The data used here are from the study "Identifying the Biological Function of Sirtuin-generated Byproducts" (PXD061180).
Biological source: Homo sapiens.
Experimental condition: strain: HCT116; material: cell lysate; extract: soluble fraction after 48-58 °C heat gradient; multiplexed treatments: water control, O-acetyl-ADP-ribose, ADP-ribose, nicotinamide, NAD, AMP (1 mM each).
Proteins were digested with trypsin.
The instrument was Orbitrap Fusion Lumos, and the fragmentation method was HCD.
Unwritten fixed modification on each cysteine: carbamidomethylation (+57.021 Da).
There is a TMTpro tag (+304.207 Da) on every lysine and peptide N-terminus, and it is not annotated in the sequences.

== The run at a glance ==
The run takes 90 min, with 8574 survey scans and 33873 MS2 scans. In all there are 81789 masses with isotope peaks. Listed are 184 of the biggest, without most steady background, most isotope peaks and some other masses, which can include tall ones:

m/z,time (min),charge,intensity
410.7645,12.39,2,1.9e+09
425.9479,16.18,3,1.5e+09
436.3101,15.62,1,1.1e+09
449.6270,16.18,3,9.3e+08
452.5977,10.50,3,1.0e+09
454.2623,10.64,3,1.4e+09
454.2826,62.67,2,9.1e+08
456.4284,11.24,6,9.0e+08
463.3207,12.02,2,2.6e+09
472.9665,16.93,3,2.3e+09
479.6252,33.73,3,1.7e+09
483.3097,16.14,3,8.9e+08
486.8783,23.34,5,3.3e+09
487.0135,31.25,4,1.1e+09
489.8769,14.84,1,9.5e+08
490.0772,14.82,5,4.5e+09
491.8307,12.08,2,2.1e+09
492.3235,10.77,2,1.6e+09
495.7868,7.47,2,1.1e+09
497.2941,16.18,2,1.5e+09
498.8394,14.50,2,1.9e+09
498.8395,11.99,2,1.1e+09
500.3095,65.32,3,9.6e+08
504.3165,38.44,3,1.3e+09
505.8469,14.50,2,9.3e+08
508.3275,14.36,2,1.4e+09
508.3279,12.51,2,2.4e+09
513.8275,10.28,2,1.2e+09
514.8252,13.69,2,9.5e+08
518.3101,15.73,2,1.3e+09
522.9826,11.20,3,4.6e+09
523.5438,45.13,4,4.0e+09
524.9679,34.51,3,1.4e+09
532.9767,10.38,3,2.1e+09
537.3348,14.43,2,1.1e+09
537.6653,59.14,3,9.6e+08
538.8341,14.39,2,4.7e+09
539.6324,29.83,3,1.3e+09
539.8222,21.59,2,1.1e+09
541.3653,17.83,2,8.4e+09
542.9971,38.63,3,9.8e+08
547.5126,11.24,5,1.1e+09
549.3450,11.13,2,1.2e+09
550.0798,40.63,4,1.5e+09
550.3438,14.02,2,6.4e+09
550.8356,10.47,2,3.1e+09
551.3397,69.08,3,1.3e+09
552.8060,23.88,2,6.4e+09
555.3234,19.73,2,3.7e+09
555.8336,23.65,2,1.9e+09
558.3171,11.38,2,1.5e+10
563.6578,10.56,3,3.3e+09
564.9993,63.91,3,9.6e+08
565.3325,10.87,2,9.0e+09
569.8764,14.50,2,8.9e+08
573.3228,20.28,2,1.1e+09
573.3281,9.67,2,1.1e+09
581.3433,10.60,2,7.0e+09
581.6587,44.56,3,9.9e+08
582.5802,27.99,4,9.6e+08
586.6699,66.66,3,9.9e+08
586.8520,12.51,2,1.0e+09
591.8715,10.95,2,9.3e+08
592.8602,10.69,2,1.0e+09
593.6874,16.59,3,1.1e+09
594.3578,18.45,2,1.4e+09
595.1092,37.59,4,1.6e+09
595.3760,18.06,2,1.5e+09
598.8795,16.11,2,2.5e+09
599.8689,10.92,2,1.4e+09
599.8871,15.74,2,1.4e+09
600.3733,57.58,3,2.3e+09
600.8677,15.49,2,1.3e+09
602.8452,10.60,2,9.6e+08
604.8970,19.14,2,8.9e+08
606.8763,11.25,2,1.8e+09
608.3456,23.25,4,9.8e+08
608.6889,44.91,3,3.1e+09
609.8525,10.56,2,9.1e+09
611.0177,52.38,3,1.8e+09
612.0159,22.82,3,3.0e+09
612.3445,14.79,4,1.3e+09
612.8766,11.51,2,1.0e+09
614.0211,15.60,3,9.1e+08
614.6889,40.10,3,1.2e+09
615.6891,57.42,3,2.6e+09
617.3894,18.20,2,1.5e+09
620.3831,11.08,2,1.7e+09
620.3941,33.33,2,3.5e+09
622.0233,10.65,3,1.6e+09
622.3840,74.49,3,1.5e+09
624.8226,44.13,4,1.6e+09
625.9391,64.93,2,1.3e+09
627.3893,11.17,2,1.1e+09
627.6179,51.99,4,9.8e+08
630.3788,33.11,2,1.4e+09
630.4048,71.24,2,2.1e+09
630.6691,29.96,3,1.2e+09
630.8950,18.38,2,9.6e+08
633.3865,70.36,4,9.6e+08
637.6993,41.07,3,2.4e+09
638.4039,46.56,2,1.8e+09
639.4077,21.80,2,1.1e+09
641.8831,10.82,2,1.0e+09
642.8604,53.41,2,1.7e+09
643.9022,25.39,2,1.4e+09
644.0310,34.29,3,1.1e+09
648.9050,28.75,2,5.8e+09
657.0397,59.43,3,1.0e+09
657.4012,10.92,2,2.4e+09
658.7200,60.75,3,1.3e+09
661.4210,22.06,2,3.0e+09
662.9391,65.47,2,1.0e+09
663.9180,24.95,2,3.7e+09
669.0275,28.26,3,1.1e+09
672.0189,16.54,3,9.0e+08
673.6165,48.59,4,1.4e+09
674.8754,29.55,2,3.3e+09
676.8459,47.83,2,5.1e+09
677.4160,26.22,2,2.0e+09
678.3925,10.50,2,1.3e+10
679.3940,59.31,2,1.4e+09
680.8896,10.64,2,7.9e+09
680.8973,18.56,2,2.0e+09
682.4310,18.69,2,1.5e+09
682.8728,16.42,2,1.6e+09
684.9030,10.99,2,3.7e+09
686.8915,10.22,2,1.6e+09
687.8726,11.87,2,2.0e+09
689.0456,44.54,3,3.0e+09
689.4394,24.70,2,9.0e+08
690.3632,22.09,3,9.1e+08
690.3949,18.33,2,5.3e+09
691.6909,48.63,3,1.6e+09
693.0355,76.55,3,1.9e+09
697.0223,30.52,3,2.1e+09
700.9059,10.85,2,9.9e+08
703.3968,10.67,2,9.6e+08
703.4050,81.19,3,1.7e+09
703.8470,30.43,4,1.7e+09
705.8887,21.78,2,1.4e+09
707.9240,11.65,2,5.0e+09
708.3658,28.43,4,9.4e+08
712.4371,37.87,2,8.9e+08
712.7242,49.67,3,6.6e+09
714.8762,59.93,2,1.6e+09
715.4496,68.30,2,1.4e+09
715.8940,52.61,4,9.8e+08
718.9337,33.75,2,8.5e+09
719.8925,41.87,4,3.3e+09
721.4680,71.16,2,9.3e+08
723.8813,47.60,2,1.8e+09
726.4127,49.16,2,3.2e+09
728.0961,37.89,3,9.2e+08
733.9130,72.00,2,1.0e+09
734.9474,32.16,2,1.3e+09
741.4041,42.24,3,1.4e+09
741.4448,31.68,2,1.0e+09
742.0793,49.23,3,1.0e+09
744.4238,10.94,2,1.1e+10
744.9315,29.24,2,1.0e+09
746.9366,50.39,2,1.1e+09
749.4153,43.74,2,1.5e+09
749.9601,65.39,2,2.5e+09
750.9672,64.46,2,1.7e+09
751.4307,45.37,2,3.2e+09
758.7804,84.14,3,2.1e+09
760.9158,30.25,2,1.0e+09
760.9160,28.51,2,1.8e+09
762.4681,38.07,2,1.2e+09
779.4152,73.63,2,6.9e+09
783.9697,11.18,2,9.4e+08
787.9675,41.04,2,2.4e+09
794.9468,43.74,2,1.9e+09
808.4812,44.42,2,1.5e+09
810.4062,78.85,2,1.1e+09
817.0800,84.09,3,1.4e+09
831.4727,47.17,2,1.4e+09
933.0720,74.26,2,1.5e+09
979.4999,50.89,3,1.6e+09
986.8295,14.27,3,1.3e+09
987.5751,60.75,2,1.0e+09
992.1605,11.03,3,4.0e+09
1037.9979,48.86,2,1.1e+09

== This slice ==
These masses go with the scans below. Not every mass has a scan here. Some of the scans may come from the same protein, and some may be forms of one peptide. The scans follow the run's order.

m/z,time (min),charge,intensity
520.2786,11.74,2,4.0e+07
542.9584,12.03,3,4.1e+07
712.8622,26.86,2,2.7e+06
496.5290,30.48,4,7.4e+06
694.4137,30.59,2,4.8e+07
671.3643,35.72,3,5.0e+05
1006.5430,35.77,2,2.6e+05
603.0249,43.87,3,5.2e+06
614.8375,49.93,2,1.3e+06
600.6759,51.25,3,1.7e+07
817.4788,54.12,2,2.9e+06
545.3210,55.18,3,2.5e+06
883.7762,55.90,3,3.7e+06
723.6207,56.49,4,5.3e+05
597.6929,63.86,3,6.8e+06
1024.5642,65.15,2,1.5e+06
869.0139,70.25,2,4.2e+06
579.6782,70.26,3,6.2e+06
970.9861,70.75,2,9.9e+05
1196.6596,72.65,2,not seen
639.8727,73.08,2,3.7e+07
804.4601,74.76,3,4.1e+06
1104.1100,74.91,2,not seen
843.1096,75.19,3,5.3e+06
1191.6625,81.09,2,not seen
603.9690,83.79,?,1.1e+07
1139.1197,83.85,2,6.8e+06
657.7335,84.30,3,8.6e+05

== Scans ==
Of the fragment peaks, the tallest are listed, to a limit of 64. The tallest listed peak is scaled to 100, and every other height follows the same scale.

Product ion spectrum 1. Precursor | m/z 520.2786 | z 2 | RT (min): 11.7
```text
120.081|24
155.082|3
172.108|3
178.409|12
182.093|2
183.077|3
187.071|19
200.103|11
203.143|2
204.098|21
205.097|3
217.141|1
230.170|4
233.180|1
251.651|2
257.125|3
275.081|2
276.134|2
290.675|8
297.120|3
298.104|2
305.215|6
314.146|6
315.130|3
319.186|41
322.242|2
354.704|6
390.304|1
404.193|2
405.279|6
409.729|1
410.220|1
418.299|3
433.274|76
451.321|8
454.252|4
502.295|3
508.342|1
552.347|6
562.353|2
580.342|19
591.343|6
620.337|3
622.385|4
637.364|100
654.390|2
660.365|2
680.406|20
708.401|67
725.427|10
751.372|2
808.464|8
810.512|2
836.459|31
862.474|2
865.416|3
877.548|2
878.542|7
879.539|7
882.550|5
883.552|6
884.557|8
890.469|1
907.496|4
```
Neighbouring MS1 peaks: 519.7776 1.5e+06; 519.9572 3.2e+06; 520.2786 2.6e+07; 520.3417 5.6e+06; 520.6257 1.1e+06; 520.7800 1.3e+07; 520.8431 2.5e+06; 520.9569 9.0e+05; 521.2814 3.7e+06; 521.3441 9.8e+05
Candidate peptides:
  QFGAQAN	confident, 99%
Source protein: Alpha-actinin-1 (ACTN1, P12814)
Annotation: y2 +AN 204.098, b1 +Q 433.274, b2 +F 580.342, b3 +G 637.364, b4 +A 708.401, b5 +Q 836.459, b6 +A 907.496, y2-NH3 187.071, y3-H2O 314.146, y3-NH3 315.130, b3-NH3 620.337, b6-NH3 890.469, a1 405.279, a2 552.347, a4 680.406, a5 808.464, internal AQ-CO 172.108, internal AQ 200.103, internal FG 205.097, internal GAQ 257.125, internal FGA 276.134, internal FGAQ 404.193, imm. F 120.081, tag ion 305.215

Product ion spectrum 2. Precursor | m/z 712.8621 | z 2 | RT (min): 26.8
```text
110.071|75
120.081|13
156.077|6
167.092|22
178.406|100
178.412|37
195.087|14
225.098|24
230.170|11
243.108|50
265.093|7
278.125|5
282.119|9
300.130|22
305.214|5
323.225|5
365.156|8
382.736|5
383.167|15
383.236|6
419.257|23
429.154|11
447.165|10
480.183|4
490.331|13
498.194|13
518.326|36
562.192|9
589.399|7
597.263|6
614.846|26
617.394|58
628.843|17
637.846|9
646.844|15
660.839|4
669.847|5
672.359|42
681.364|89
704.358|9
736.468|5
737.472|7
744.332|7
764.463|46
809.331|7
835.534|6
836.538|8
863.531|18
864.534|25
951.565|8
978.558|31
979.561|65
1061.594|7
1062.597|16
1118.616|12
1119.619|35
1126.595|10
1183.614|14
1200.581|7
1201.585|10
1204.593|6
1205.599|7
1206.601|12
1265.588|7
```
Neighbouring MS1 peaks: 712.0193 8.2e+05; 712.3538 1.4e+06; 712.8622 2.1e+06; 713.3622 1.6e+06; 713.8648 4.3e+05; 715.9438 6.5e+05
Candidate peptides:
  NVVFVDM(+15.99)GHS	confident, 99%
Source protein: Heat shock 70 kDa protein 4 (HSPA4, P34932)
Annotation: y2 +HS 243.108, y3 +G 300.130, y4 +M(+15.99) 447.165, y5 +D 562.192, b1 +N 419.257, b2 +V 518.326, b3 +V 617.394, b4 +F 764.463, b5 +V 863.531, b6 +D 978.558, y2-H2O 225.098, y3-H2O 282.119, y4-CH4SO 383.167, y4-H2O 429.154, y5-CH4SO 498.194, y6-CH4SO 597.263, y7-CH4SO 744.332, b7-CH4SO 1061.594, b8-CH4SO 1118.616, a2 490.331, a3 589.399, a4 736.468, a5 835.534, imm. H 110.071, imm. F 120.081, tag ion 305.214

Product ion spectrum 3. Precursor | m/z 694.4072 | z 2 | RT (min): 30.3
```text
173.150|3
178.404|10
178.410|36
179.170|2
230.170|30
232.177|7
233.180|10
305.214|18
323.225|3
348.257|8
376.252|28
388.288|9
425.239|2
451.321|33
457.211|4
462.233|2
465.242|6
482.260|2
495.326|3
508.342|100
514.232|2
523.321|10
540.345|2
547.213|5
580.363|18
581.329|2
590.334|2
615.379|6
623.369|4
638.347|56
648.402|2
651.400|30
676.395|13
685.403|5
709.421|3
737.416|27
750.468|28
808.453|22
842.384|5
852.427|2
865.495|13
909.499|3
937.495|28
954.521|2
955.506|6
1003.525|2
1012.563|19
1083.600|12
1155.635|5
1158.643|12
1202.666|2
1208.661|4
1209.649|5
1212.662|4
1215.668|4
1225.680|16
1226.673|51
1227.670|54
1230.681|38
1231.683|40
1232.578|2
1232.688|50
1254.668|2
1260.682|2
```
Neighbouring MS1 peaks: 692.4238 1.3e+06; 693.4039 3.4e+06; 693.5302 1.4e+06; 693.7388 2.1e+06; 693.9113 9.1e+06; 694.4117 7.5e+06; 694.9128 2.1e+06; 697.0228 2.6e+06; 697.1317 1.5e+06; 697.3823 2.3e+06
Candidate peptides:
  AFDVAEK	confident, 99%
Source protein: Alpha-actinin-1 (ACTN1, P12814)
Annotation: y1 +K 451.321, y2 +E 580.363, y3 +A 651.400, y4 +V 750.468, y5 +D 865.495, y6 +F 1012.563, b1 +A 376.252, b2 +F 523.321, b3 +D 638.347, b4 +V 737.416, b5 +A 808.453, b6 +E 937.495, a1 348.257, a2 495.326, a4 709.421, a6 909.499, precursor-H2O++ 685.403, tag ion 305.214

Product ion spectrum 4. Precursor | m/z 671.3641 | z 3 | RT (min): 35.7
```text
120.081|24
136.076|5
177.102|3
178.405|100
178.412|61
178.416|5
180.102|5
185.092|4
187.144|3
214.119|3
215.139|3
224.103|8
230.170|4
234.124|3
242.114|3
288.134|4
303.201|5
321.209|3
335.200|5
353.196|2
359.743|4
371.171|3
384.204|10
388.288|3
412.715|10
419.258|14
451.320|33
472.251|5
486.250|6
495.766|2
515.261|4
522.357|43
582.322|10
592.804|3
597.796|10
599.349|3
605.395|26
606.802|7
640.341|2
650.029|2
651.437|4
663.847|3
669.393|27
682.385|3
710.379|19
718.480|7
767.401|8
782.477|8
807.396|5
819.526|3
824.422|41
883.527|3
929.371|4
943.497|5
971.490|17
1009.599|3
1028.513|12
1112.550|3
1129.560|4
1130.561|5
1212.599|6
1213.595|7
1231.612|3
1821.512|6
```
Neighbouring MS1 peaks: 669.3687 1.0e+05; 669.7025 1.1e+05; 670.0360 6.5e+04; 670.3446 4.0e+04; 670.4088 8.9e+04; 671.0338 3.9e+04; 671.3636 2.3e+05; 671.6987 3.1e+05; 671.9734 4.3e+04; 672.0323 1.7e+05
Candidate peptides:
  NYQGGFGTTLM(+15.99)AK	confident, 99%
Source protein: 3-hydroxyisobutyrate dehydrogenase, mitochondrial (HIBADH, P31937)
Annotation: y1 +K 451.320, y2 +A 522.357, y3 +M(+15.99) 669.393, y3++ 335.200, y4 +L 782.477, y5 +T 883.527, b1 +N 419.258, b2 +Y 582.322, b3 +Q 710.379, b4 +G 767.401, b5 +G 824.422, b6 +F 971.490, b7 +G 1028.513, b8 +T 1129.560, y3-CH4SO 605.395, y3-CH4SO++ 303.201, y4-CH4SO 718.480, y5-CH4SO 819.526, b5-NH3 807.396, b9-H2O 1212.599, a3 682.385, a6 943.497, precursor-CH4SO+++ 650.029, internal TL-CO 187.144, internal TL 215.139, imm. F 120.081, imm. Y 136.076, b8 13C 1130.561, b9-H2O 13C 1213.595

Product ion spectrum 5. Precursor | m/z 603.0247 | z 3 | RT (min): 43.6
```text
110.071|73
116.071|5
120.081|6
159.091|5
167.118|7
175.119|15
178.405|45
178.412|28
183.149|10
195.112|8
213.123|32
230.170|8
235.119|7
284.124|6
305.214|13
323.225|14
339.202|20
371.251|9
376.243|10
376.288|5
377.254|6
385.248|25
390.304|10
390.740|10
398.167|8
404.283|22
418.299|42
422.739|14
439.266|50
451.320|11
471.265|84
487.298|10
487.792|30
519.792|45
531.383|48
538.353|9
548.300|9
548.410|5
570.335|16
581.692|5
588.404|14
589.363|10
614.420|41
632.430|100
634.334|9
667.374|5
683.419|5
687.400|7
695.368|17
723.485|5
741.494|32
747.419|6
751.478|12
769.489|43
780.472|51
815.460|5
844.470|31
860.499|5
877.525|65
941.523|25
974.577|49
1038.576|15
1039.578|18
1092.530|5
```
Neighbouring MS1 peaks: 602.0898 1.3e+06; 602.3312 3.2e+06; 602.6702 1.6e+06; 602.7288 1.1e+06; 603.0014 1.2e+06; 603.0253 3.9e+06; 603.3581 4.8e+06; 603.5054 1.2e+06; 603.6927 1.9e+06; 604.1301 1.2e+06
Candidate peptides:
  LLTHPPPIM(+15.99)GGVVR	confident, 99%
Source protein: E3 ubiquitin-protein ligase HUWE1 (HUWE1, Q7Z6Z7)
Annotation: y1 +R 175.119, y5 487.298, y6 +M(+15.99) 634.334, y7 +I 747.419, y8 +P 844.470, y8++ 422.739, y9 +P 941.523, y9++ 471.265, y10 +P 1038.576, y10++ 519.792, b1 +L 418.299, b2 +L 531.383, b3 +T 632.430, b4 +H 769.489, b4++ 385.248, y6-CH4SO 570.335, y7-CH4SO 683.419, y8-CH4SO 780.472, y8-CH4SO++ 390.740, y9-CH4SO 877.525, y9-CH4SO++ 439.266, y10-CH4SO 974.577, y10-CH4SO++ 487.792, b3-H2O 614.420, b4-H2O 751.478, b4-H2O++ 376.243, a1 390.304, a4 741.494, precursor-CH4SO+++ 581.692, internal PP-CO 167.118, internal PP 195.112, internal HP 235.119, imm. H 110.071, tag ion 305.214, y10 13C 1039.578

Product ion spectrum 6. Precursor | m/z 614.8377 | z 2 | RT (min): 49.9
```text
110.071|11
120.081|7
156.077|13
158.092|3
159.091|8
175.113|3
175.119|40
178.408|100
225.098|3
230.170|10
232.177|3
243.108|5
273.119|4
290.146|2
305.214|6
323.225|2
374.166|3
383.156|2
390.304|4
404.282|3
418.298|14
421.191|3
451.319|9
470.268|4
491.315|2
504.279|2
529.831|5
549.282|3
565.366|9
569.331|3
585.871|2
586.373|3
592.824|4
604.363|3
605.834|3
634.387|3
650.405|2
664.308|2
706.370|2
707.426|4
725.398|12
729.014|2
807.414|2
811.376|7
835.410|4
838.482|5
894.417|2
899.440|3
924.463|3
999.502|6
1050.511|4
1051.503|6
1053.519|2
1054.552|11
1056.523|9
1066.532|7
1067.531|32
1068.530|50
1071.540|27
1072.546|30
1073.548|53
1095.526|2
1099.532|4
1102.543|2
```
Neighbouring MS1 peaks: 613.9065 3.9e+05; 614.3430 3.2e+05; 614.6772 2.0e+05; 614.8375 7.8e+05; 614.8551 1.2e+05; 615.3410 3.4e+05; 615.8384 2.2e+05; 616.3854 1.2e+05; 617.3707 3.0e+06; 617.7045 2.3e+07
Candidate peptides:
  LFCLTDR	confident, 99%
Source protein: E3 ubiquitin-protein ligase TRIM62 (TRIM62, Q9BVG3)
Annotation: y1 +R 175.119, y2 +D 290.146, y4 +LT 504.279, y5 +C 664.308, y6 +F 811.376, b1 +L 418.298, b2 +F 565.366, b3 +C 725.398, b4 +L 838.482, b6 +TD 1054.552, y1-NH3 158.092, y2-NH3 273.119, y3-NH3 374.166, a1 390.304, precursor-H2O++ 605.834, internal FCL 421.191, imm. F 120.081, tag ion 305.214

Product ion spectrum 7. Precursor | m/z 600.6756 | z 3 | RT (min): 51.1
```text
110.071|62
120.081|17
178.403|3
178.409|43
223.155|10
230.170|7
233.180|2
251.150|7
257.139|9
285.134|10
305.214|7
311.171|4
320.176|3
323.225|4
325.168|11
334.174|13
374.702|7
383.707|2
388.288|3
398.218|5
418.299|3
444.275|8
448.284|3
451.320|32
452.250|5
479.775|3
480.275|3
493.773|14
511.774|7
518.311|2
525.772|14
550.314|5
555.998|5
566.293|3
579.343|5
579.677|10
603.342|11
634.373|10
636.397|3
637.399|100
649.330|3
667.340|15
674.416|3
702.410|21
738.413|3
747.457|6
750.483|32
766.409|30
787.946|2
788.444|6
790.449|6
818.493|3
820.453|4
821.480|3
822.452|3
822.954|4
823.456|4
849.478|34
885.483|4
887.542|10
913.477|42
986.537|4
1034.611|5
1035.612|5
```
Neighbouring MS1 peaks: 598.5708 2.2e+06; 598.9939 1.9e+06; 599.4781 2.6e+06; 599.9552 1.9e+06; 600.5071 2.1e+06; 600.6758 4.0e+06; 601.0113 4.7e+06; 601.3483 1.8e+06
Candidate peptides:
  M(+15.99)NTVFHIWK	confident, 99%
Source protein: Protein NipSnap homolog 3A (NIPSNAP3A, Q9UFN0)
Annotation: y1 +K 451.320, y2 +W 637.399, y3 +I 750.483, y4 +H 887.542, y4++ 444.275, y5 +F 1034.611, b1 +M(+15.99) 452.250, b2 +N 566.293, b3 +T 667.340, b4 +V 766.409, b5 +F 913.477, b6++ +H 525.772, b3-CH4SO 603.342, b3-H2O 649.330, b4-CH4SO 702.410, b5-CH4SO 849.478, b6-CH4SO 986.537, a4 738.413, a5 885.483, precursor-CH4SO+++ 579.343, internal HI-CO 223.155, internal HI 251.150, internal FH-CO 257.139, internal FH 285.134, internal FHI 398.218, imm. H 110.071, imm. F 120.081, tag ion 305.214, precursor-CH4SO+++ 13C 579.677, y5 13C 1035.612

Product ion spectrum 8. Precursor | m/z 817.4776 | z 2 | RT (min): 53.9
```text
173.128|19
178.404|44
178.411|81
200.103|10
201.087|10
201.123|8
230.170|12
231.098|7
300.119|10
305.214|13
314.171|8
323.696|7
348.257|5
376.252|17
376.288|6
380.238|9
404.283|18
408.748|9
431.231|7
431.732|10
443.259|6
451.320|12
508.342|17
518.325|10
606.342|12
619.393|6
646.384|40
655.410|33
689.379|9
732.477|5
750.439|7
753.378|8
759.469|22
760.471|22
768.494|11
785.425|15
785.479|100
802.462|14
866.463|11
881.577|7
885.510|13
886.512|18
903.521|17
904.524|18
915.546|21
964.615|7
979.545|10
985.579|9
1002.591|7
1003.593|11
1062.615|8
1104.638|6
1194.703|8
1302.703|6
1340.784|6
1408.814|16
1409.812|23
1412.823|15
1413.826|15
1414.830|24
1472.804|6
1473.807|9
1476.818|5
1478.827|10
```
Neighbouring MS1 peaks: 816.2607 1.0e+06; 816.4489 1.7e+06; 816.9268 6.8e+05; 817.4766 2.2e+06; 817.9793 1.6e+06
Candidate peptides:
  ATEM(+15.99)LIFGK	fairly confident, 90%
Source protein: Enoyl-CoA delta isomerase 2 (ECI2, O75521)
Annotation: y1 +K 451.320, y2 +G 508.342, y3 +F 655.410, y4 +I 768.494, y5 +L 881.577, b1 +A 376.252, b3 +TE 606.342, b4 +M(+15.99) 753.378, b5 +L 866.463, b6 +I 979.545, y6-CH4SO 964.615, y8-CH4SO 1194.703, b4-CH4SO 689.379, b5-CH4SO 802.462, b6-CH4SO 915.546, b7-CH4SO 1062.615, a1 348.257, precursor-CH4SO++ 785.479, tag ion 305.214

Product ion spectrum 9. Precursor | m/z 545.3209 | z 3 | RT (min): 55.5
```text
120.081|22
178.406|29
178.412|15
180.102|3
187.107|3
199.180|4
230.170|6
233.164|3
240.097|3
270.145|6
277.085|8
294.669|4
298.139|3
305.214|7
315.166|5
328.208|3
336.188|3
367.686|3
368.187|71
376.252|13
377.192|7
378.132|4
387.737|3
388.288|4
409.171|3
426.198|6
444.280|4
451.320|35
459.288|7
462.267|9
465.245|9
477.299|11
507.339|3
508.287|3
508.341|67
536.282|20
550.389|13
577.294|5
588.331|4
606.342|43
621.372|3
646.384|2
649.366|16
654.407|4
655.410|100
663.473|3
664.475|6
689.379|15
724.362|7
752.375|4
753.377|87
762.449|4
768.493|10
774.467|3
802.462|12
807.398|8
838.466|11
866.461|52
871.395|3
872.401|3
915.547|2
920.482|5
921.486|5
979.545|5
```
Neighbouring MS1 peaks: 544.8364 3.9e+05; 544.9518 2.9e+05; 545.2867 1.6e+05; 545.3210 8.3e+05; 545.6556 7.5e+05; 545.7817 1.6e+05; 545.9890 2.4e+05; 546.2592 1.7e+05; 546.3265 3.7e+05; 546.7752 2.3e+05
Same neutral mass as scan 8, in a different charge state, but 2 min later. Shared peaks include scan 8's b3, b4, b5, b6, y1, y2, y3 and y4.
Candidate peptides:
  ATEM(+15.99)LIFGK	confident, 99%
Source protein: Enoyl-CoA delta isomerase 2 (ECI2, O75521)
Annotation: y1 +K 451.320, y2 +G 508.341, y3 +F 655.410, y3++ 328.208, y4 +I 768.493, b1 +A 376.252, b2 +T 477.299, b3 +E 606.342, b4 +M(+15.99) 753.377, b5 +L 866.461, b6 +I 979.545, b2-H2O 459.288, b3-H2O 588.331, b4-CH4SO 689.379, b5-CH4SO 802.462, b6-CH4SO 915.547, a5 838.466, internal EM(+15.99) 277.085, internal TEM(+15.99) 378.132, imm. F 120.081, tag ion 305.214

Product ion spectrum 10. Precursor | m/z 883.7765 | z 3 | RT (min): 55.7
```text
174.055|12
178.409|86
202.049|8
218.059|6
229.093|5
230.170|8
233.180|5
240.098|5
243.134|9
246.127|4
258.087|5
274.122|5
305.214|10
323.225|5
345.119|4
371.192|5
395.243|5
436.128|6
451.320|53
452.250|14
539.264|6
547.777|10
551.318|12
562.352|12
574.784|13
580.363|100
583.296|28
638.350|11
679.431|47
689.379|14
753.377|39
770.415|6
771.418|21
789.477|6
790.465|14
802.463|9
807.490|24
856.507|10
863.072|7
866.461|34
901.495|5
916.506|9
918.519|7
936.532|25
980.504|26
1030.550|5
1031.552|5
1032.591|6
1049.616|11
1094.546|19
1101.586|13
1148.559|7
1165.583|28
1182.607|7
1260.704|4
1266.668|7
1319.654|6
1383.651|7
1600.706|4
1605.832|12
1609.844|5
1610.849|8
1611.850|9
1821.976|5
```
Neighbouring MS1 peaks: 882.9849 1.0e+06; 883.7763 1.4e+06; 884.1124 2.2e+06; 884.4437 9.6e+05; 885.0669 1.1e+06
Candidate peptides:
  M(+15.99)VSDINNAW(+31.99)GCLEQVEK	fairly confident, 90%
Source protein: Alpha-actinin-1 (ACTN1, P12814)
Annotation: y1 +K 451.320, y2 +E 580.363, y3 +V 679.431, y4 +Q 807.490, y5 +E 936.532, y6 +L 1049.616, y8 +GC 1266.668, b1 +M(+15.99) 452.250, b2 +V 551.318, b3 +S 638.350, b4 +D 753.377, b5 +I 866.461, b6 +N 980.504, b7 +N 1094.546, b8 +A 1165.583, b9 +W(+31.99) 1383.651, b11 +GC 1600.706, y2-H2O 562.352, y4-H2O 789.477, y4-NH3 790.465, y4-H2O++ 395.243, y5-H2O 918.519, y6-NH3 1032.591, b4-CH4SO 689.379, b5-CH4SO 802.463, b6-CH4SO 916.506, b7-CH4SO 1030.550, b8-CH4SO 1101.586, b8-NH3 1148.559, b9-CH4SO 1319.654, internal GC 218.059, internal NN 229.093, internal LE 243.134, internal CL-CO 246.127, internal CL 274.122, internal LEQ 371.192, internal W(+31.99)GC 436.128, tag ion 305.214, b7-CH4SO 13C 1031.552

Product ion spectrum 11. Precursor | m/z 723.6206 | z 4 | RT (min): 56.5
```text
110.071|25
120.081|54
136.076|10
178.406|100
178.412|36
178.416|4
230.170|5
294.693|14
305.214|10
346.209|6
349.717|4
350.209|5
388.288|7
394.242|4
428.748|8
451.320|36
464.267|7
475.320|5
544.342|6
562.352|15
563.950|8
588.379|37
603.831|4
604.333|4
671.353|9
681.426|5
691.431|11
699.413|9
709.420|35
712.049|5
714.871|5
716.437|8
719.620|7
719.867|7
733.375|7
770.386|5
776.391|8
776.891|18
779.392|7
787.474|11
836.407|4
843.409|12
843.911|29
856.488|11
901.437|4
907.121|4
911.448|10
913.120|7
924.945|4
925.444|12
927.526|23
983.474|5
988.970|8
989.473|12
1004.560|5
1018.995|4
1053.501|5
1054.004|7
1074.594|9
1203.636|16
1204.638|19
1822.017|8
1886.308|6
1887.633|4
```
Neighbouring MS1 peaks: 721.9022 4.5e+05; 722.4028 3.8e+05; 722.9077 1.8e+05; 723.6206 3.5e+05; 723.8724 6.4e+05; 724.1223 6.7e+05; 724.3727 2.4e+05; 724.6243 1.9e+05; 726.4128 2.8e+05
Candidate peptides:
  GLSFFAFEHSEEYQQAQHK	confident, 99%
Source protein: Ribosome quality control complex subunit TCF25 (TCF25, Q9BQ70)
Annotation: y1 +K 451.320, y2 +H 588.379, y2++ 294.693, y3 +Q 716.437, y4 +A 787.474, y4++ 394.242, y7++ +YQQ 603.831, y10++ +SEE 776.391, b2 +GL 475.320, b3 +S 562.352, b4 +F 709.420, b5 +F 856.488, b6 +A 927.526, b7 +F 1074.594, b8 +E 1203.636, b12++ 843.409, b13++ +Y 924.945, b14++ +Q 988.970, y3-NH3 699.413, y3-NH3++ 350.209, y11-NH3++ 836.407, b3-H2O 544.342, a4 681.426, imm. H 110.071, imm. F 120.081, imm. Y 136.076, tag ion 305.214, y7++ 13C 604.333, b14++ 13C 989.473, b8 13C 1204.638

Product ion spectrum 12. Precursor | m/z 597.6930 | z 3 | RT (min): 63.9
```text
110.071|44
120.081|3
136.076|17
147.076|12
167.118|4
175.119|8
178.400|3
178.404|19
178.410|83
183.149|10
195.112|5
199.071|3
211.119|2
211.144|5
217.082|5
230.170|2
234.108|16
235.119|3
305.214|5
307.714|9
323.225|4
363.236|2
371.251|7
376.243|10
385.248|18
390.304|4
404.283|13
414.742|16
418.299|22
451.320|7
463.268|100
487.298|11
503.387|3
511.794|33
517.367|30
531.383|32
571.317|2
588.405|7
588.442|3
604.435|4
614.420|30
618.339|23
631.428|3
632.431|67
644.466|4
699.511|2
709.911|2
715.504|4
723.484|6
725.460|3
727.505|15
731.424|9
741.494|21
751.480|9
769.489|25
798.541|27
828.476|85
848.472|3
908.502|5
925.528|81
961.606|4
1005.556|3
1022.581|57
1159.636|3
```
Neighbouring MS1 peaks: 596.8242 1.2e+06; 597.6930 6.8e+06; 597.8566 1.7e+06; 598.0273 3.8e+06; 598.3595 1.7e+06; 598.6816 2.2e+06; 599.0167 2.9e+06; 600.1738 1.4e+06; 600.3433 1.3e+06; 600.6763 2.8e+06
Against scan 5, the neutral mass is about 16.00 Da lighter. The peaks in common include that scan's b1, b2, b3, b4, b4++, y1 and y5. Moved by the same mass, divided by the ion's charge: scan 5's y6 to 618.339, y7 to 731.424, y8 to 828.476, y8++ to 414.742, y9 to 925.528.
Candidate peptides:
  LLTHPPPIMGGVVR	confident, 99%
Source protein: E3 ubiquitin-protein ligase HUWE1 (HUWE1, Q7Z6Z7)
Annotation: y1 +R 175.119, y5 487.298, y6 +M 618.339, y7 +I 731.424, y8 +P 828.476, y8++ 414.742, y9 +P 925.528, y9++ 463.268, y10 +P 1022.581, y10++ 511.794, y11 +H 1159.636, b1 +L 418.299, b2 +L 531.383, b3 +T 632.431, b4 +H 769.489, b4++ 385.248, b11++ 709.911, y9-NH3 908.502, y10-NH3 1005.556, b3-H2O 614.420, b4-H2O 751.480, b4-H2O++ 376.243, a1 390.304, a2 503.387, a3 604.435, a4 741.494, internal PP-CO 167.118, internal PI-CO 183.149, internal PP 195.112, internal PI 211.144, internal HP 235.119, imm. H 110.071, tag ion 305.214

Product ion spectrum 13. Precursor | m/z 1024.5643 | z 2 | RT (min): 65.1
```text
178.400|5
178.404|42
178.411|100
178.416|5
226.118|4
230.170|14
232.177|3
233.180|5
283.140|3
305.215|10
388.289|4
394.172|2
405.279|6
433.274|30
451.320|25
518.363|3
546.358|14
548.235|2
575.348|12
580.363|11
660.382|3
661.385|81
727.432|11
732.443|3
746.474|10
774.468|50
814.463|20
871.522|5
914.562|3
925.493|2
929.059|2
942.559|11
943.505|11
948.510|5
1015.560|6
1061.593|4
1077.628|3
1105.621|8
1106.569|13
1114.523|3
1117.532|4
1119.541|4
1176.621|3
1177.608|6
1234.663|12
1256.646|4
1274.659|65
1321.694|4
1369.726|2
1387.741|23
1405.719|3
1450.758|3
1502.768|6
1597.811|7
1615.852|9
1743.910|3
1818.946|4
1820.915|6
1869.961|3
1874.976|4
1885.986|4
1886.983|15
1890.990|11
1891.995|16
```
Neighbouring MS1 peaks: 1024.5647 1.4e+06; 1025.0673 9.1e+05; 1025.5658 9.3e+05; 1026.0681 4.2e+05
Candidate peptides:
  QLDLPAYESFEK	confident, 99%
Source protein: E3 ubiquitin-protein ligase HUWE1 (HUWE1, Q7Z6Z7)
Annotation: y1 +K 451.320, y2 +E 580.363, y3 +F 727.432, y4 +S 814.463, y5 +E 943.505, y6 +Y 1106.569, y7 +A 1177.608, y8 +P 1274.659, y9 +L 1387.741, y10 +D 1502.768, y11 +L 1615.852, b1 +Q 433.274, b2 +L 546.358, b3 +D 661.385, b4 +L 774.468, b5 +P 871.522, b6 +A 942.559, b7 +Y 1105.621, b8 +E 1234.663, b9 +S 1321.694, b11 +FE 1597.811, y5-H2O 925.493, y8-H2O 1256.646, y9-H2O 1369.726, b10-H2O 1450.758, a1 405.279, a2 518.363, a4 746.474, a6 914.562, a7 1077.628, precursor-H2O++ 1015.560, internal PAYES 548.235, tag ion 305.215

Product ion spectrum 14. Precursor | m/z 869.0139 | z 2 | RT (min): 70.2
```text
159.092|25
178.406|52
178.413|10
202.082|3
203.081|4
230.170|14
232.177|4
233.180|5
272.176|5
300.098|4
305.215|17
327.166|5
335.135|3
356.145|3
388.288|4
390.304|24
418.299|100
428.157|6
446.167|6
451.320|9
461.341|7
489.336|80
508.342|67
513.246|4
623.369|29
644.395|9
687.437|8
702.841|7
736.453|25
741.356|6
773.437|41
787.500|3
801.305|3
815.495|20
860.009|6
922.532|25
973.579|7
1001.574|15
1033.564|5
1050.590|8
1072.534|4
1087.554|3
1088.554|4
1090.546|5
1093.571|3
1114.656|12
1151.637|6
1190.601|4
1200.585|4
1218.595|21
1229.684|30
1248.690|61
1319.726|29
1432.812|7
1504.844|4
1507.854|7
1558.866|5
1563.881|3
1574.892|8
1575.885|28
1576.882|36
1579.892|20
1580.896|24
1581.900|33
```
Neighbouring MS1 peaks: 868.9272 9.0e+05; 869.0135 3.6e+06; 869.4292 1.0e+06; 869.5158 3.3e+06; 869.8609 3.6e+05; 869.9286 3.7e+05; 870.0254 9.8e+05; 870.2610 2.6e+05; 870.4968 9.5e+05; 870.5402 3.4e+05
Candidate peptides:
  LAPTQWLDGK	confident, 99%
Source protein: Peptidyl-prolyl cis-trans isomerase-like 1 (PPIL1, Q9Y3C6)
Annotation: y1 +K 451.320, y2 +G 508.342, y3 +D 623.369, y4 +L 736.453, y5 +W 922.532, y6 +Q 1050.590, y7 +T 1151.637, y8 +P 1248.690, y9 +A 1319.726, b1 +L 418.299, b2 +A 489.336, b4 +PT 687.437, b5 +Q 815.495, b6 +W 1001.574, b7 +L 1114.656, b8 +D 1229.684, y6-NH3 1033.564, a1 390.304, a2 461.341, a5 787.500, a6 973.579, precursor-H2O++ 860.009, internal PTQ 327.166, internal PTQW 513.246, internal PTQWLD 741.356, imm. W 159.092, tag ion 305.215

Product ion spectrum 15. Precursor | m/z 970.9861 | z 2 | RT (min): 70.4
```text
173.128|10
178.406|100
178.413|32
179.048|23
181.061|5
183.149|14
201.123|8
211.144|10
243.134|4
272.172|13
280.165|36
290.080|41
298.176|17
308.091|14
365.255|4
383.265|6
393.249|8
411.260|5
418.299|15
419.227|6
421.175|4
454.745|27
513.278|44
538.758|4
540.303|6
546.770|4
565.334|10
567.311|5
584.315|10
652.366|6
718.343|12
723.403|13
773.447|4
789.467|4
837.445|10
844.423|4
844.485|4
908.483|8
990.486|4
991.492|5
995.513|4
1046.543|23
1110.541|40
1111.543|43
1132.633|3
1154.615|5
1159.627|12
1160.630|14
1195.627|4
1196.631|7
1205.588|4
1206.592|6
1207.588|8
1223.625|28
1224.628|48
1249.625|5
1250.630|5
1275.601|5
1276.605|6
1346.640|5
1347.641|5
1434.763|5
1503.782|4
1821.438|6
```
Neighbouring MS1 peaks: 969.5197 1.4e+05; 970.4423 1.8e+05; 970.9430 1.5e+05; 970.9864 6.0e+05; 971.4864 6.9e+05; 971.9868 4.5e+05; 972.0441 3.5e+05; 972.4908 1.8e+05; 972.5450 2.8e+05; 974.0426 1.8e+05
Candidate peptides:
  LM(+15.99)SANASDLPLSIEC	confident, 99%
Source protein: Heat shock 70 kDa protein 4 (HSPA4, P34932)
Annotation: y1 +C 179.048, y2 +E 308.091, y3 +I 421.175, y6 +PLS 718.343, b1 +L 418.299, b2 +M(+15.99) 565.334, b3 +S 652.366, b4 +A 723.403, b5 +N 837.445, b6 +A 908.483, b7 +S 995.513, b8 +D 1110.541, b9 +L 1223.625, y2-H2O 290.080, b5-CH4SO 773.447, b6-CH4SO 844.485, b8-CH4SO 1046.543, b9-CH4SO 1159.627, b9-NH3 1206.592, a9 1195.627, internal PLS-H2O 280.165, internal PLS 298.176, internal LPLS 411.260, internal PLSIE 540.303, b8 13C 1111.543, b9-CH4SO 13C 1160.630, b9-NH3 13C 1207.588

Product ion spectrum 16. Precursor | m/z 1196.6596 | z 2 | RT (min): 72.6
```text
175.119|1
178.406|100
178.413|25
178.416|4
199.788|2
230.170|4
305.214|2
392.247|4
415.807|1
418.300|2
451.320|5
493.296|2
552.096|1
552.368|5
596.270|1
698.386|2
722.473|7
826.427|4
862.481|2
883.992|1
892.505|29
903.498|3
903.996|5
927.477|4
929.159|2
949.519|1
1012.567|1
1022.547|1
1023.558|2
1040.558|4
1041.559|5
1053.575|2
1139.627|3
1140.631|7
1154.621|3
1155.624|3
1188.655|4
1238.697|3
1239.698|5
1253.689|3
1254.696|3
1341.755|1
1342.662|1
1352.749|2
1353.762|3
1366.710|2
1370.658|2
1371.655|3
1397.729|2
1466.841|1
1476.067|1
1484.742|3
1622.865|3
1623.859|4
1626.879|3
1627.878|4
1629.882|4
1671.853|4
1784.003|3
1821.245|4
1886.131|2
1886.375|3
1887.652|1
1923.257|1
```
Candidate peptides:
  STGFETLVVTSEDGITK	confident, 99%
Source protein: Enoyl-CoA delta isomerase 2 (ECI2, O75521)
Annotation: y1 +K 451.320, y2 +T 552.368, y4 +GI 722.473, y7 +SED 1053.575, y8 +T 1154.621, y9 +V 1253.689, y10 +V 1352.749, b1 +S 392.247, b2 +T 493.296, b5 +GFE 826.427, b6 +T 927.477, b7 +L 1040.558, b8 +V 1139.627, b9 +V 1238.697, y6-NH3 949.519, b7-H2O 1022.547, a7 1012.567, tag ion 305.214, b7 13C 1041.559, y8 13C 1155.624, y9 13C 1254.696

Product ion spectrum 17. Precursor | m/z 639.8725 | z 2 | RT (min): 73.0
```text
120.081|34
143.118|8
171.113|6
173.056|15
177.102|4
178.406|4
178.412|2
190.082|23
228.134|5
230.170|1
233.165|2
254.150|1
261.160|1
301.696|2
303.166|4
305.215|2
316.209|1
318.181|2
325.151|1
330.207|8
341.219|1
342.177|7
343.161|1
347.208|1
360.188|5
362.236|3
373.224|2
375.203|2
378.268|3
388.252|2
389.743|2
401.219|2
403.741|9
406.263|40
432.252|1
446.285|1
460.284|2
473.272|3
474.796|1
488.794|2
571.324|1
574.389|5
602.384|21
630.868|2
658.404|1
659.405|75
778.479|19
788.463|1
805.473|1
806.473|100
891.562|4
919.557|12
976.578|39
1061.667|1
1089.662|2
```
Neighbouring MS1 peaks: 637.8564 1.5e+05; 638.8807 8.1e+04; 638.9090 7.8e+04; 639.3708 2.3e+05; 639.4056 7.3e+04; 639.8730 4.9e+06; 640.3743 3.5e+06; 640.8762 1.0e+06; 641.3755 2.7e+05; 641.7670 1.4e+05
Candidate peptides:
  TPVGFIGLGN	confident, 99%
Source protein: 3-hydroxyisobutyrate dehydrogenase, mitochondrial (HIBADH, P31937)
Annotation: y2 +GN 190.082, y3 +L 303.166, y4 +G 360.188, y5 +I 473.272, b1 +T 406.263, b3 +PV 602.384, b4 +G 659.405, b5 +F 806.473, b6 +I 919.557, b7 +G 976.578, b8 +L 1089.662, y2-NH3 173.056, y4-H2O 342.177, y4-NH3 343.161, b5-H2O 788.463, a1 378.268, a3 574.389, a5 778.479, a6 891.562, a8 1061.667, precursor-H2O++ 630.868, internal IG-CO 143.118, internal IG 171.113, internal GLG 228.134, internal FI-CO 233.165, internal PVG 254.150, internal FI 261.160, internal GFI 318.181, internal IGLG 341.219, internal GFIG 375.203, internal PVGF 401.219, internal PVGFIG 571.324, imm. F 120.081, tag ion 305.215

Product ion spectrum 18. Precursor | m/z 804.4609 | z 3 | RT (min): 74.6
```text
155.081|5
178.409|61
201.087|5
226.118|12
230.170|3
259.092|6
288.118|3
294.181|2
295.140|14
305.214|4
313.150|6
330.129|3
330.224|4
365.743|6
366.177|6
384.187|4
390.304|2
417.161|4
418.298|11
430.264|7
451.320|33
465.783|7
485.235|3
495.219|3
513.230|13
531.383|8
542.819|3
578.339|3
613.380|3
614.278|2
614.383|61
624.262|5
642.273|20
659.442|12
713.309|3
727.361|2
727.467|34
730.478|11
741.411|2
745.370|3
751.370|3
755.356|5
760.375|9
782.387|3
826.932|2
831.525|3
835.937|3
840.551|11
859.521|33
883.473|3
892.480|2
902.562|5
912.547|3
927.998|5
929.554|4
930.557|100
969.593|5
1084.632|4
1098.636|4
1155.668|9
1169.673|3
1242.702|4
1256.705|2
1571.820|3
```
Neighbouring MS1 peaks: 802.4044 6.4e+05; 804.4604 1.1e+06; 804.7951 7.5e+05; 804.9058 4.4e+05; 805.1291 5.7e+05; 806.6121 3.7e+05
Candidate peptides:
  ILQAEAPGASAEEIIYK	confident, 99%
Source protein: Extracellular matrix organizing protein FRAS1 (FRAS1, Q86XX4)
Annotation: y1 +K 451.320, y2 +Y 614.383, y3 +I 727.467, y4 +I 840.551, y5 +E 969.593, y6 +E 1098.636, y7 +A 1169.673, y8 +S 1256.705, y11++ +PGA 741.411, b1 +I 418.298, b2 +L 531.383, b3 +Q 659.442, b4 +A 730.478, b5 +E 859.521, b6 +A 930.557, b8 +PG 1084.632, b9 +A 1155.668, b10 +S 1242.702, b13 +AEE 1571.820, b6-H2O 912.547, a1 390.304, a5 831.525, a6 902.562, internal PG 155.081, internal AE 201.087, internal APG 226.118, internal EE 259.092, internal SAE 288.118, internal PGAS 313.150, internal AEE 330.129, internal PGASA 384.187, internal SAEE 417.161, internal PGASAE 513.230, tag ion 305.214

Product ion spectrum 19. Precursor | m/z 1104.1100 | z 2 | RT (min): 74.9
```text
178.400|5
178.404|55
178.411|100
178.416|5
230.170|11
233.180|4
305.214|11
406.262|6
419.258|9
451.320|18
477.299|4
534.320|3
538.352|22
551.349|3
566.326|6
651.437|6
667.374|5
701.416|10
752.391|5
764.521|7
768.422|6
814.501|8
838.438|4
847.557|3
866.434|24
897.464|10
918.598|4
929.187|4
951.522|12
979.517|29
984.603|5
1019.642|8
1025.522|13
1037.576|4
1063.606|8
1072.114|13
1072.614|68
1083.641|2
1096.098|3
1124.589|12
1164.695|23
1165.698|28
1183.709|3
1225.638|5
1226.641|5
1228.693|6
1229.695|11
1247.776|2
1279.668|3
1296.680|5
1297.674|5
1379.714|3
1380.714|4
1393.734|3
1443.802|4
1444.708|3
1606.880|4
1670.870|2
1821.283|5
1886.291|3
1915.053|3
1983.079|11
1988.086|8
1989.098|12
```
Candidate peptides:
  NFTTEQVTAM(+15.99)LLSK	fairly confident, 90%
Source protein: Heat shock 70 kDa protein 4 (HSPA4, P34932)
Annotation: y1 +K 451.320, y2 +S 538.352, y3 +L 651.437, y4 +L 764.521, y7 +TAM(+15.99) 1083.641, b1 +N 419.258, b2 +F 566.326, b3 +T 667.374, b4 +T 768.422, b5 +E 897.464, b6 +Q 1025.522, b7 +V 1124.589, b8 +T 1225.638, b9 +A 1296.680, y5-CH4SO 847.557, y6-CH4SO 918.598, y7-CH4SO 1019.642, y8-H2O 1164.695, b10-CH4SO 1379.714, precursor-CH4SO++ 1072.114, tag ion 305.214, y8-H2O 13C 1165.698, b8 13C 1226.641, b9 13C 1297.674, b10-CH4SO 13C 1380.714

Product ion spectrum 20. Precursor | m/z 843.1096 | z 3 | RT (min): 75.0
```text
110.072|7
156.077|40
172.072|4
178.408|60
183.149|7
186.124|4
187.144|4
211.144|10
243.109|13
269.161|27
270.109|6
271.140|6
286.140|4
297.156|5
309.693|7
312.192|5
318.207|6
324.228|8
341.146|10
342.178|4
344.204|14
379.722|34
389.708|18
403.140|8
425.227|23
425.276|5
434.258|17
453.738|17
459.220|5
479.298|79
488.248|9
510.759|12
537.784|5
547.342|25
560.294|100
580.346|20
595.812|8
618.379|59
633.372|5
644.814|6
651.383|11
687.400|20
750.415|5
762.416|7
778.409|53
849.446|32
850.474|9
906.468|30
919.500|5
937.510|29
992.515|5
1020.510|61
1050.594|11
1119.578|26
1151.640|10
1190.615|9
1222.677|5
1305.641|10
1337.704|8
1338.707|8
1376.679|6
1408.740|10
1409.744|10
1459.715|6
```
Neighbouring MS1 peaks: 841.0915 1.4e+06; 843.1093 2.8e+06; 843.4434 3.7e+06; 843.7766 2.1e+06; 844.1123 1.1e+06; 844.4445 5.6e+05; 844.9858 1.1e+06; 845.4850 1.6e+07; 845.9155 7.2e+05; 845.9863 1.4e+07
Candidate peptides:
  ELACAGNVADATLSAQATPLLH	confident, 99%
Source protein: E3 ubiquitin-protein ligase HUWE1 (HUWE1, Q7Z6Z7)
Annotation: y1 +H 156.077, y2 +L 269.161, y4 +PL 479.298, y5 +T 580.346, y6 +A 651.383, y8 +AQ 850.474, y9 +S 937.510, y10 +L 1050.594, y11 +T 1151.640, y12 +A 1222.677, y13 +D 1337.704, y14 +A 1408.740, b1 +E 434.258, b2 +L 547.342, b3 +A 618.379, b4 +C 778.409, b5 +A 849.446, b6 +G 906.468, b7 +N 1020.510, b8 +V 1119.578, b9 +A 1190.615, b10 +D 1305.641, b11 +A 1376.679, y6-H2O 633.372, y7-NH3 762.416, y9-H2O 919.500, b12-H2O 1459.715, a4 750.415, a7 992.515, internal GN 172.072, internal PL-CO 183.149, internal PL 211.144, internal AGN 243.109, internal GNV 271.140, internal VAD 286.140, internal TPL 312.192, internal PLL 324.228, internal AGNV 342.178, internal CAGN 403.140, internal TPLL 425.276, imm. H 110.072, y13 13C 1338.707, y14 13C 1409.744

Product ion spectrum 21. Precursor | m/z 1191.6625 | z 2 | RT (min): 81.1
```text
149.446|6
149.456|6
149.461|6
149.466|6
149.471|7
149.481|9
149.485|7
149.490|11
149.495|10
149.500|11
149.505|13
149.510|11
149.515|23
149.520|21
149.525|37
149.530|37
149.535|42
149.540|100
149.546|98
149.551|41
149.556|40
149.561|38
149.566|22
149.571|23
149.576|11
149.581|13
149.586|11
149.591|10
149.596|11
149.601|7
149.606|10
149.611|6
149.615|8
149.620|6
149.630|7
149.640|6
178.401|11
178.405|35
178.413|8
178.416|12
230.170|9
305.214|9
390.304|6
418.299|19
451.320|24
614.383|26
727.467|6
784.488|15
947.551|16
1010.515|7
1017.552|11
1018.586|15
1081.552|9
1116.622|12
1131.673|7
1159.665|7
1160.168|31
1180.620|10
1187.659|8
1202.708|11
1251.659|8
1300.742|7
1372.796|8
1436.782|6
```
Candidate peptides:
  LM(+15.99)NETTAVALAYGIYK	confident, 99%
Source protein: Heat shock 70 kDa protein 4 (HSPA4, P34932) (or a close relative)
Annotation: y1 +K 451.320, y2 +Y 614.383, y3 +I 727.467, y4 +G 784.488, y5 +Y 947.551, y6 +A 1018.586, y7 +L 1131.673, y8 +A 1202.708, b1 +L 418.299, b6 1010.515, b7 +A 1081.552, b8 +V 1180.620, b9 +A 1251.659, b7-CH4SO 1017.552, b8-CH4SO 1116.622, b9-CH4SO 1187.659, b10-CH4SO 1300.742, a1 390.304, precursor-CH4SO++ 1159.665, tag ion 305.214

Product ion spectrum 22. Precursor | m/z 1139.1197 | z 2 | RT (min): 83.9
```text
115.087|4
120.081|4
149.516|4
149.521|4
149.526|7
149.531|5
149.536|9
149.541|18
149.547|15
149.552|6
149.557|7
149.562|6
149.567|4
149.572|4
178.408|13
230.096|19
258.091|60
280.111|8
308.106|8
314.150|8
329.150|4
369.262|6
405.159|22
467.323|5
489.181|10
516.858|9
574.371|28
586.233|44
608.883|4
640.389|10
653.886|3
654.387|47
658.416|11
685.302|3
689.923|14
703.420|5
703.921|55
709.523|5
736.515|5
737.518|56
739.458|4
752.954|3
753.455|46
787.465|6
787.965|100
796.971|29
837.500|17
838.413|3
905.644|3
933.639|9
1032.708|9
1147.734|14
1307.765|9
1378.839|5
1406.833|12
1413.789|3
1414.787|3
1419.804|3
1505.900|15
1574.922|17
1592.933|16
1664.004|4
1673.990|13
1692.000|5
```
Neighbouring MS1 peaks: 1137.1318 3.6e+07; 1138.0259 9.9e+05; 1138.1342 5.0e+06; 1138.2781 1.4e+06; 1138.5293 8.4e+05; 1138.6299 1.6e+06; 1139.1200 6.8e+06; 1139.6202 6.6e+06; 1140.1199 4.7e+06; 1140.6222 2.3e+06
Candidate peptides:
  KPVVDCVVSVPCFY	confident, 99%
Source protein: Heat shock 70 kDa protein 4 (HSPA4, P34932)
Annotation: y2 +FY 329.150, y3 +C 489.181, y4 +P 586.233, y5 +V 685.302, b1 +K 737.518, b3 +PV 933.639, b4 +V 1032.708, b5 +D 1147.734, b6 +C 1307.765, b7 +V 1406.833, b7++ 703.921, b8 +V 1505.900, b8++ 753.455, b9 +S 1592.933, b9++ 796.971, b10 +V 1692.000, b9-H2O 1574.922, b9-H2O++ 787.965, b10-H2O 1673.990, b10-H2O++ 837.500, a1 709.523, a3 905.644, a7 1378.839, a10 1664.004, internal PC-CO 230.096, internal PC 258.091, internal CF-CO 280.111, internal CF 308.106, internal PCF 405.159, imm. F 120.081

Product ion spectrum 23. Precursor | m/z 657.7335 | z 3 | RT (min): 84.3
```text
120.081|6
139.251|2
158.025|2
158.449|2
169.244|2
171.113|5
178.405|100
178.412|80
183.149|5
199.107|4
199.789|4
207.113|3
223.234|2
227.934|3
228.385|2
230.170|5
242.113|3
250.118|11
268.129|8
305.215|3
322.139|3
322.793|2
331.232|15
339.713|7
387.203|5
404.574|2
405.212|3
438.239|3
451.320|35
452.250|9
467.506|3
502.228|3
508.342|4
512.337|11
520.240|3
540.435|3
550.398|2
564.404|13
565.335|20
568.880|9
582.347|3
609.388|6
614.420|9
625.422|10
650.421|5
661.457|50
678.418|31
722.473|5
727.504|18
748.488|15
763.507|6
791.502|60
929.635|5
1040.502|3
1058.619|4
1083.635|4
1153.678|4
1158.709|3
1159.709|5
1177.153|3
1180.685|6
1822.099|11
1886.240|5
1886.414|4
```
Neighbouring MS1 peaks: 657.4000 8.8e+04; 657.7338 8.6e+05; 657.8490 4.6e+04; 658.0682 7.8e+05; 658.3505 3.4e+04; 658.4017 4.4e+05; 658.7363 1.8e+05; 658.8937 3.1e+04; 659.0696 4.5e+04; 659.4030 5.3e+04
Candidate peptides:
  M(+15.99)LLIPTSFSPLK	confident, 99%
Source protein: Protein NipSnap homolog 3A (NIPSNAP3A, Q9UFN0)
Annotation: y1 +K 451.320, y2 +L 564.404, y3 +P 661.457, y3++ 331.232, y4 +S 748.488, y7 +TSF 1083.635, y8 +P 1180.685, b1 +M(+15.99) 452.250, b2 +L 565.335, b3 +L 678.418, b4 +I 791.502, b3-CH4SO 614.420, b4-CH4SO 727.504, b7-H2O 1058.619, b8-CH4SO 1159.709, a3 650.421, a4 763.507, internal SFS 322.139, internal PTSFS 520.240, imm. F 120.081, tag ion 305.215

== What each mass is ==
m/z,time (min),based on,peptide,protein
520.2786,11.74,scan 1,QFGAQAN,ACTN1
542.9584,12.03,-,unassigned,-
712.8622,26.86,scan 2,NVVFVDM(+15.99)GHS,HSPA4
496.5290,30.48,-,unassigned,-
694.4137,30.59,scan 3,AFDVAEK,ACTN1
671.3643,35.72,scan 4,NYQGGFGTTLM(+15.99)AK,HIBADH
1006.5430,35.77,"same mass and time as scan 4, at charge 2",NYQGGFGTTLM(+15.99)AK,HIBADH
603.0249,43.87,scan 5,LLTHPPPIM(+15.99)GGVVR,HUWE1
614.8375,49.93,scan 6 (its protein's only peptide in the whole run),LFCLTDR,TRIM62 (rests on one peptide)
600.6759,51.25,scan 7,M(+15.99)NTVFHIWK,NIPSNAP3A
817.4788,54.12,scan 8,ATEM(+15.99)LIFGK,ECI2
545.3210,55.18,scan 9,ATEM(+15.99)LIFGK,ECI2
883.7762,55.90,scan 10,M(+15.99)VSDINNAW(+31.99)GCLEQVEK,ACTN1
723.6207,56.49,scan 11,GLSFFAFEHSEEYQQAQHK,TCF25
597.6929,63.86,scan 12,LLTHPPPIMGGVVR,HUWE1
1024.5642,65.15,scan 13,QLDLPAYESFEK,HUWE1
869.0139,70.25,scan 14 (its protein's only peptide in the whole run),LAPTQWLDGK,PPIL1 (rests on one peptide)
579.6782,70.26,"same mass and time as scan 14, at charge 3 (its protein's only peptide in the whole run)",LAPTQWLDGK,PPIL1 (rests on one peptide)
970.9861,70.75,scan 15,LM(+15.99)SANASDLPLSIEC,HSPA4
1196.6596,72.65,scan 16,STGFETLVVTSEDGITK,ECI2
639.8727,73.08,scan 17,TPVGFIGLGN,HIBADH
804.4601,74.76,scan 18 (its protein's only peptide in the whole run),ILQAEAPGASAEEIIYK,FRAS1 (rests on one peptide)
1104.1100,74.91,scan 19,NFTTEQVTAM(+15.99)LLSK,HSPA4
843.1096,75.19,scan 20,ELACAGNVADATLSAQATPLLH,HUWE1
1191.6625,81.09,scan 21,LM(+15.99)NETTAVALAYGIYK,HSPA4 (or a close relative)
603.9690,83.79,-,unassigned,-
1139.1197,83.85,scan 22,KPVVDCVVSVPCFY,HSPA4
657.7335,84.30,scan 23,M(+15.99)LLIPTSFSPLK,NIPSNAP3A

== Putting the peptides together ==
- Scans 1, 3 and 10: 3 peptides of Alpha-actinin-1 (ACTN1, P12814). These scans cover residues 208-214, 360-376 and 634-640 of its 892 residues.
- Scans 2, 15, 19, 21 and 22: 5 peptides of Heat shock 70 kDa protein 4 (HSPA4, P34932). These scans cover residues 111-124, 135-148, 170-185, 197-206 and 276-290 of its 840 residues. 1 of the peptides could also come from a close relative.
- Scans 4 and 17: 2 peptides of 3-hydroxyisobutyrate dehydrogenase, mitochondrial (HIBADH, P31937). These scans cover residues 40-49 and 272-284 of its 336 residues.
- Scans 5, 12, 13 and 20: 3 peptides of E3 ubiquitin-protein ligase HUWE1 (HUWE1, Q7Z6Z7). These scans cover residues 873-894, 1352-1365 and 4344-4355 of its 4374 residues.
- Scans 7 and 23: 2 peptides of Protein NipSnap homolog 3A (NIPSNAP3A, Q9UFN0). These scans cover residues 81-89 and 236-247 of its 247 residues.
- Scans 8, 9 and 16: 2 peptides of Enoyl-CoA delta isomerase 2 (ECI2, O75521). These scans cover residues 136-152 and 296-304 of its 394 residues.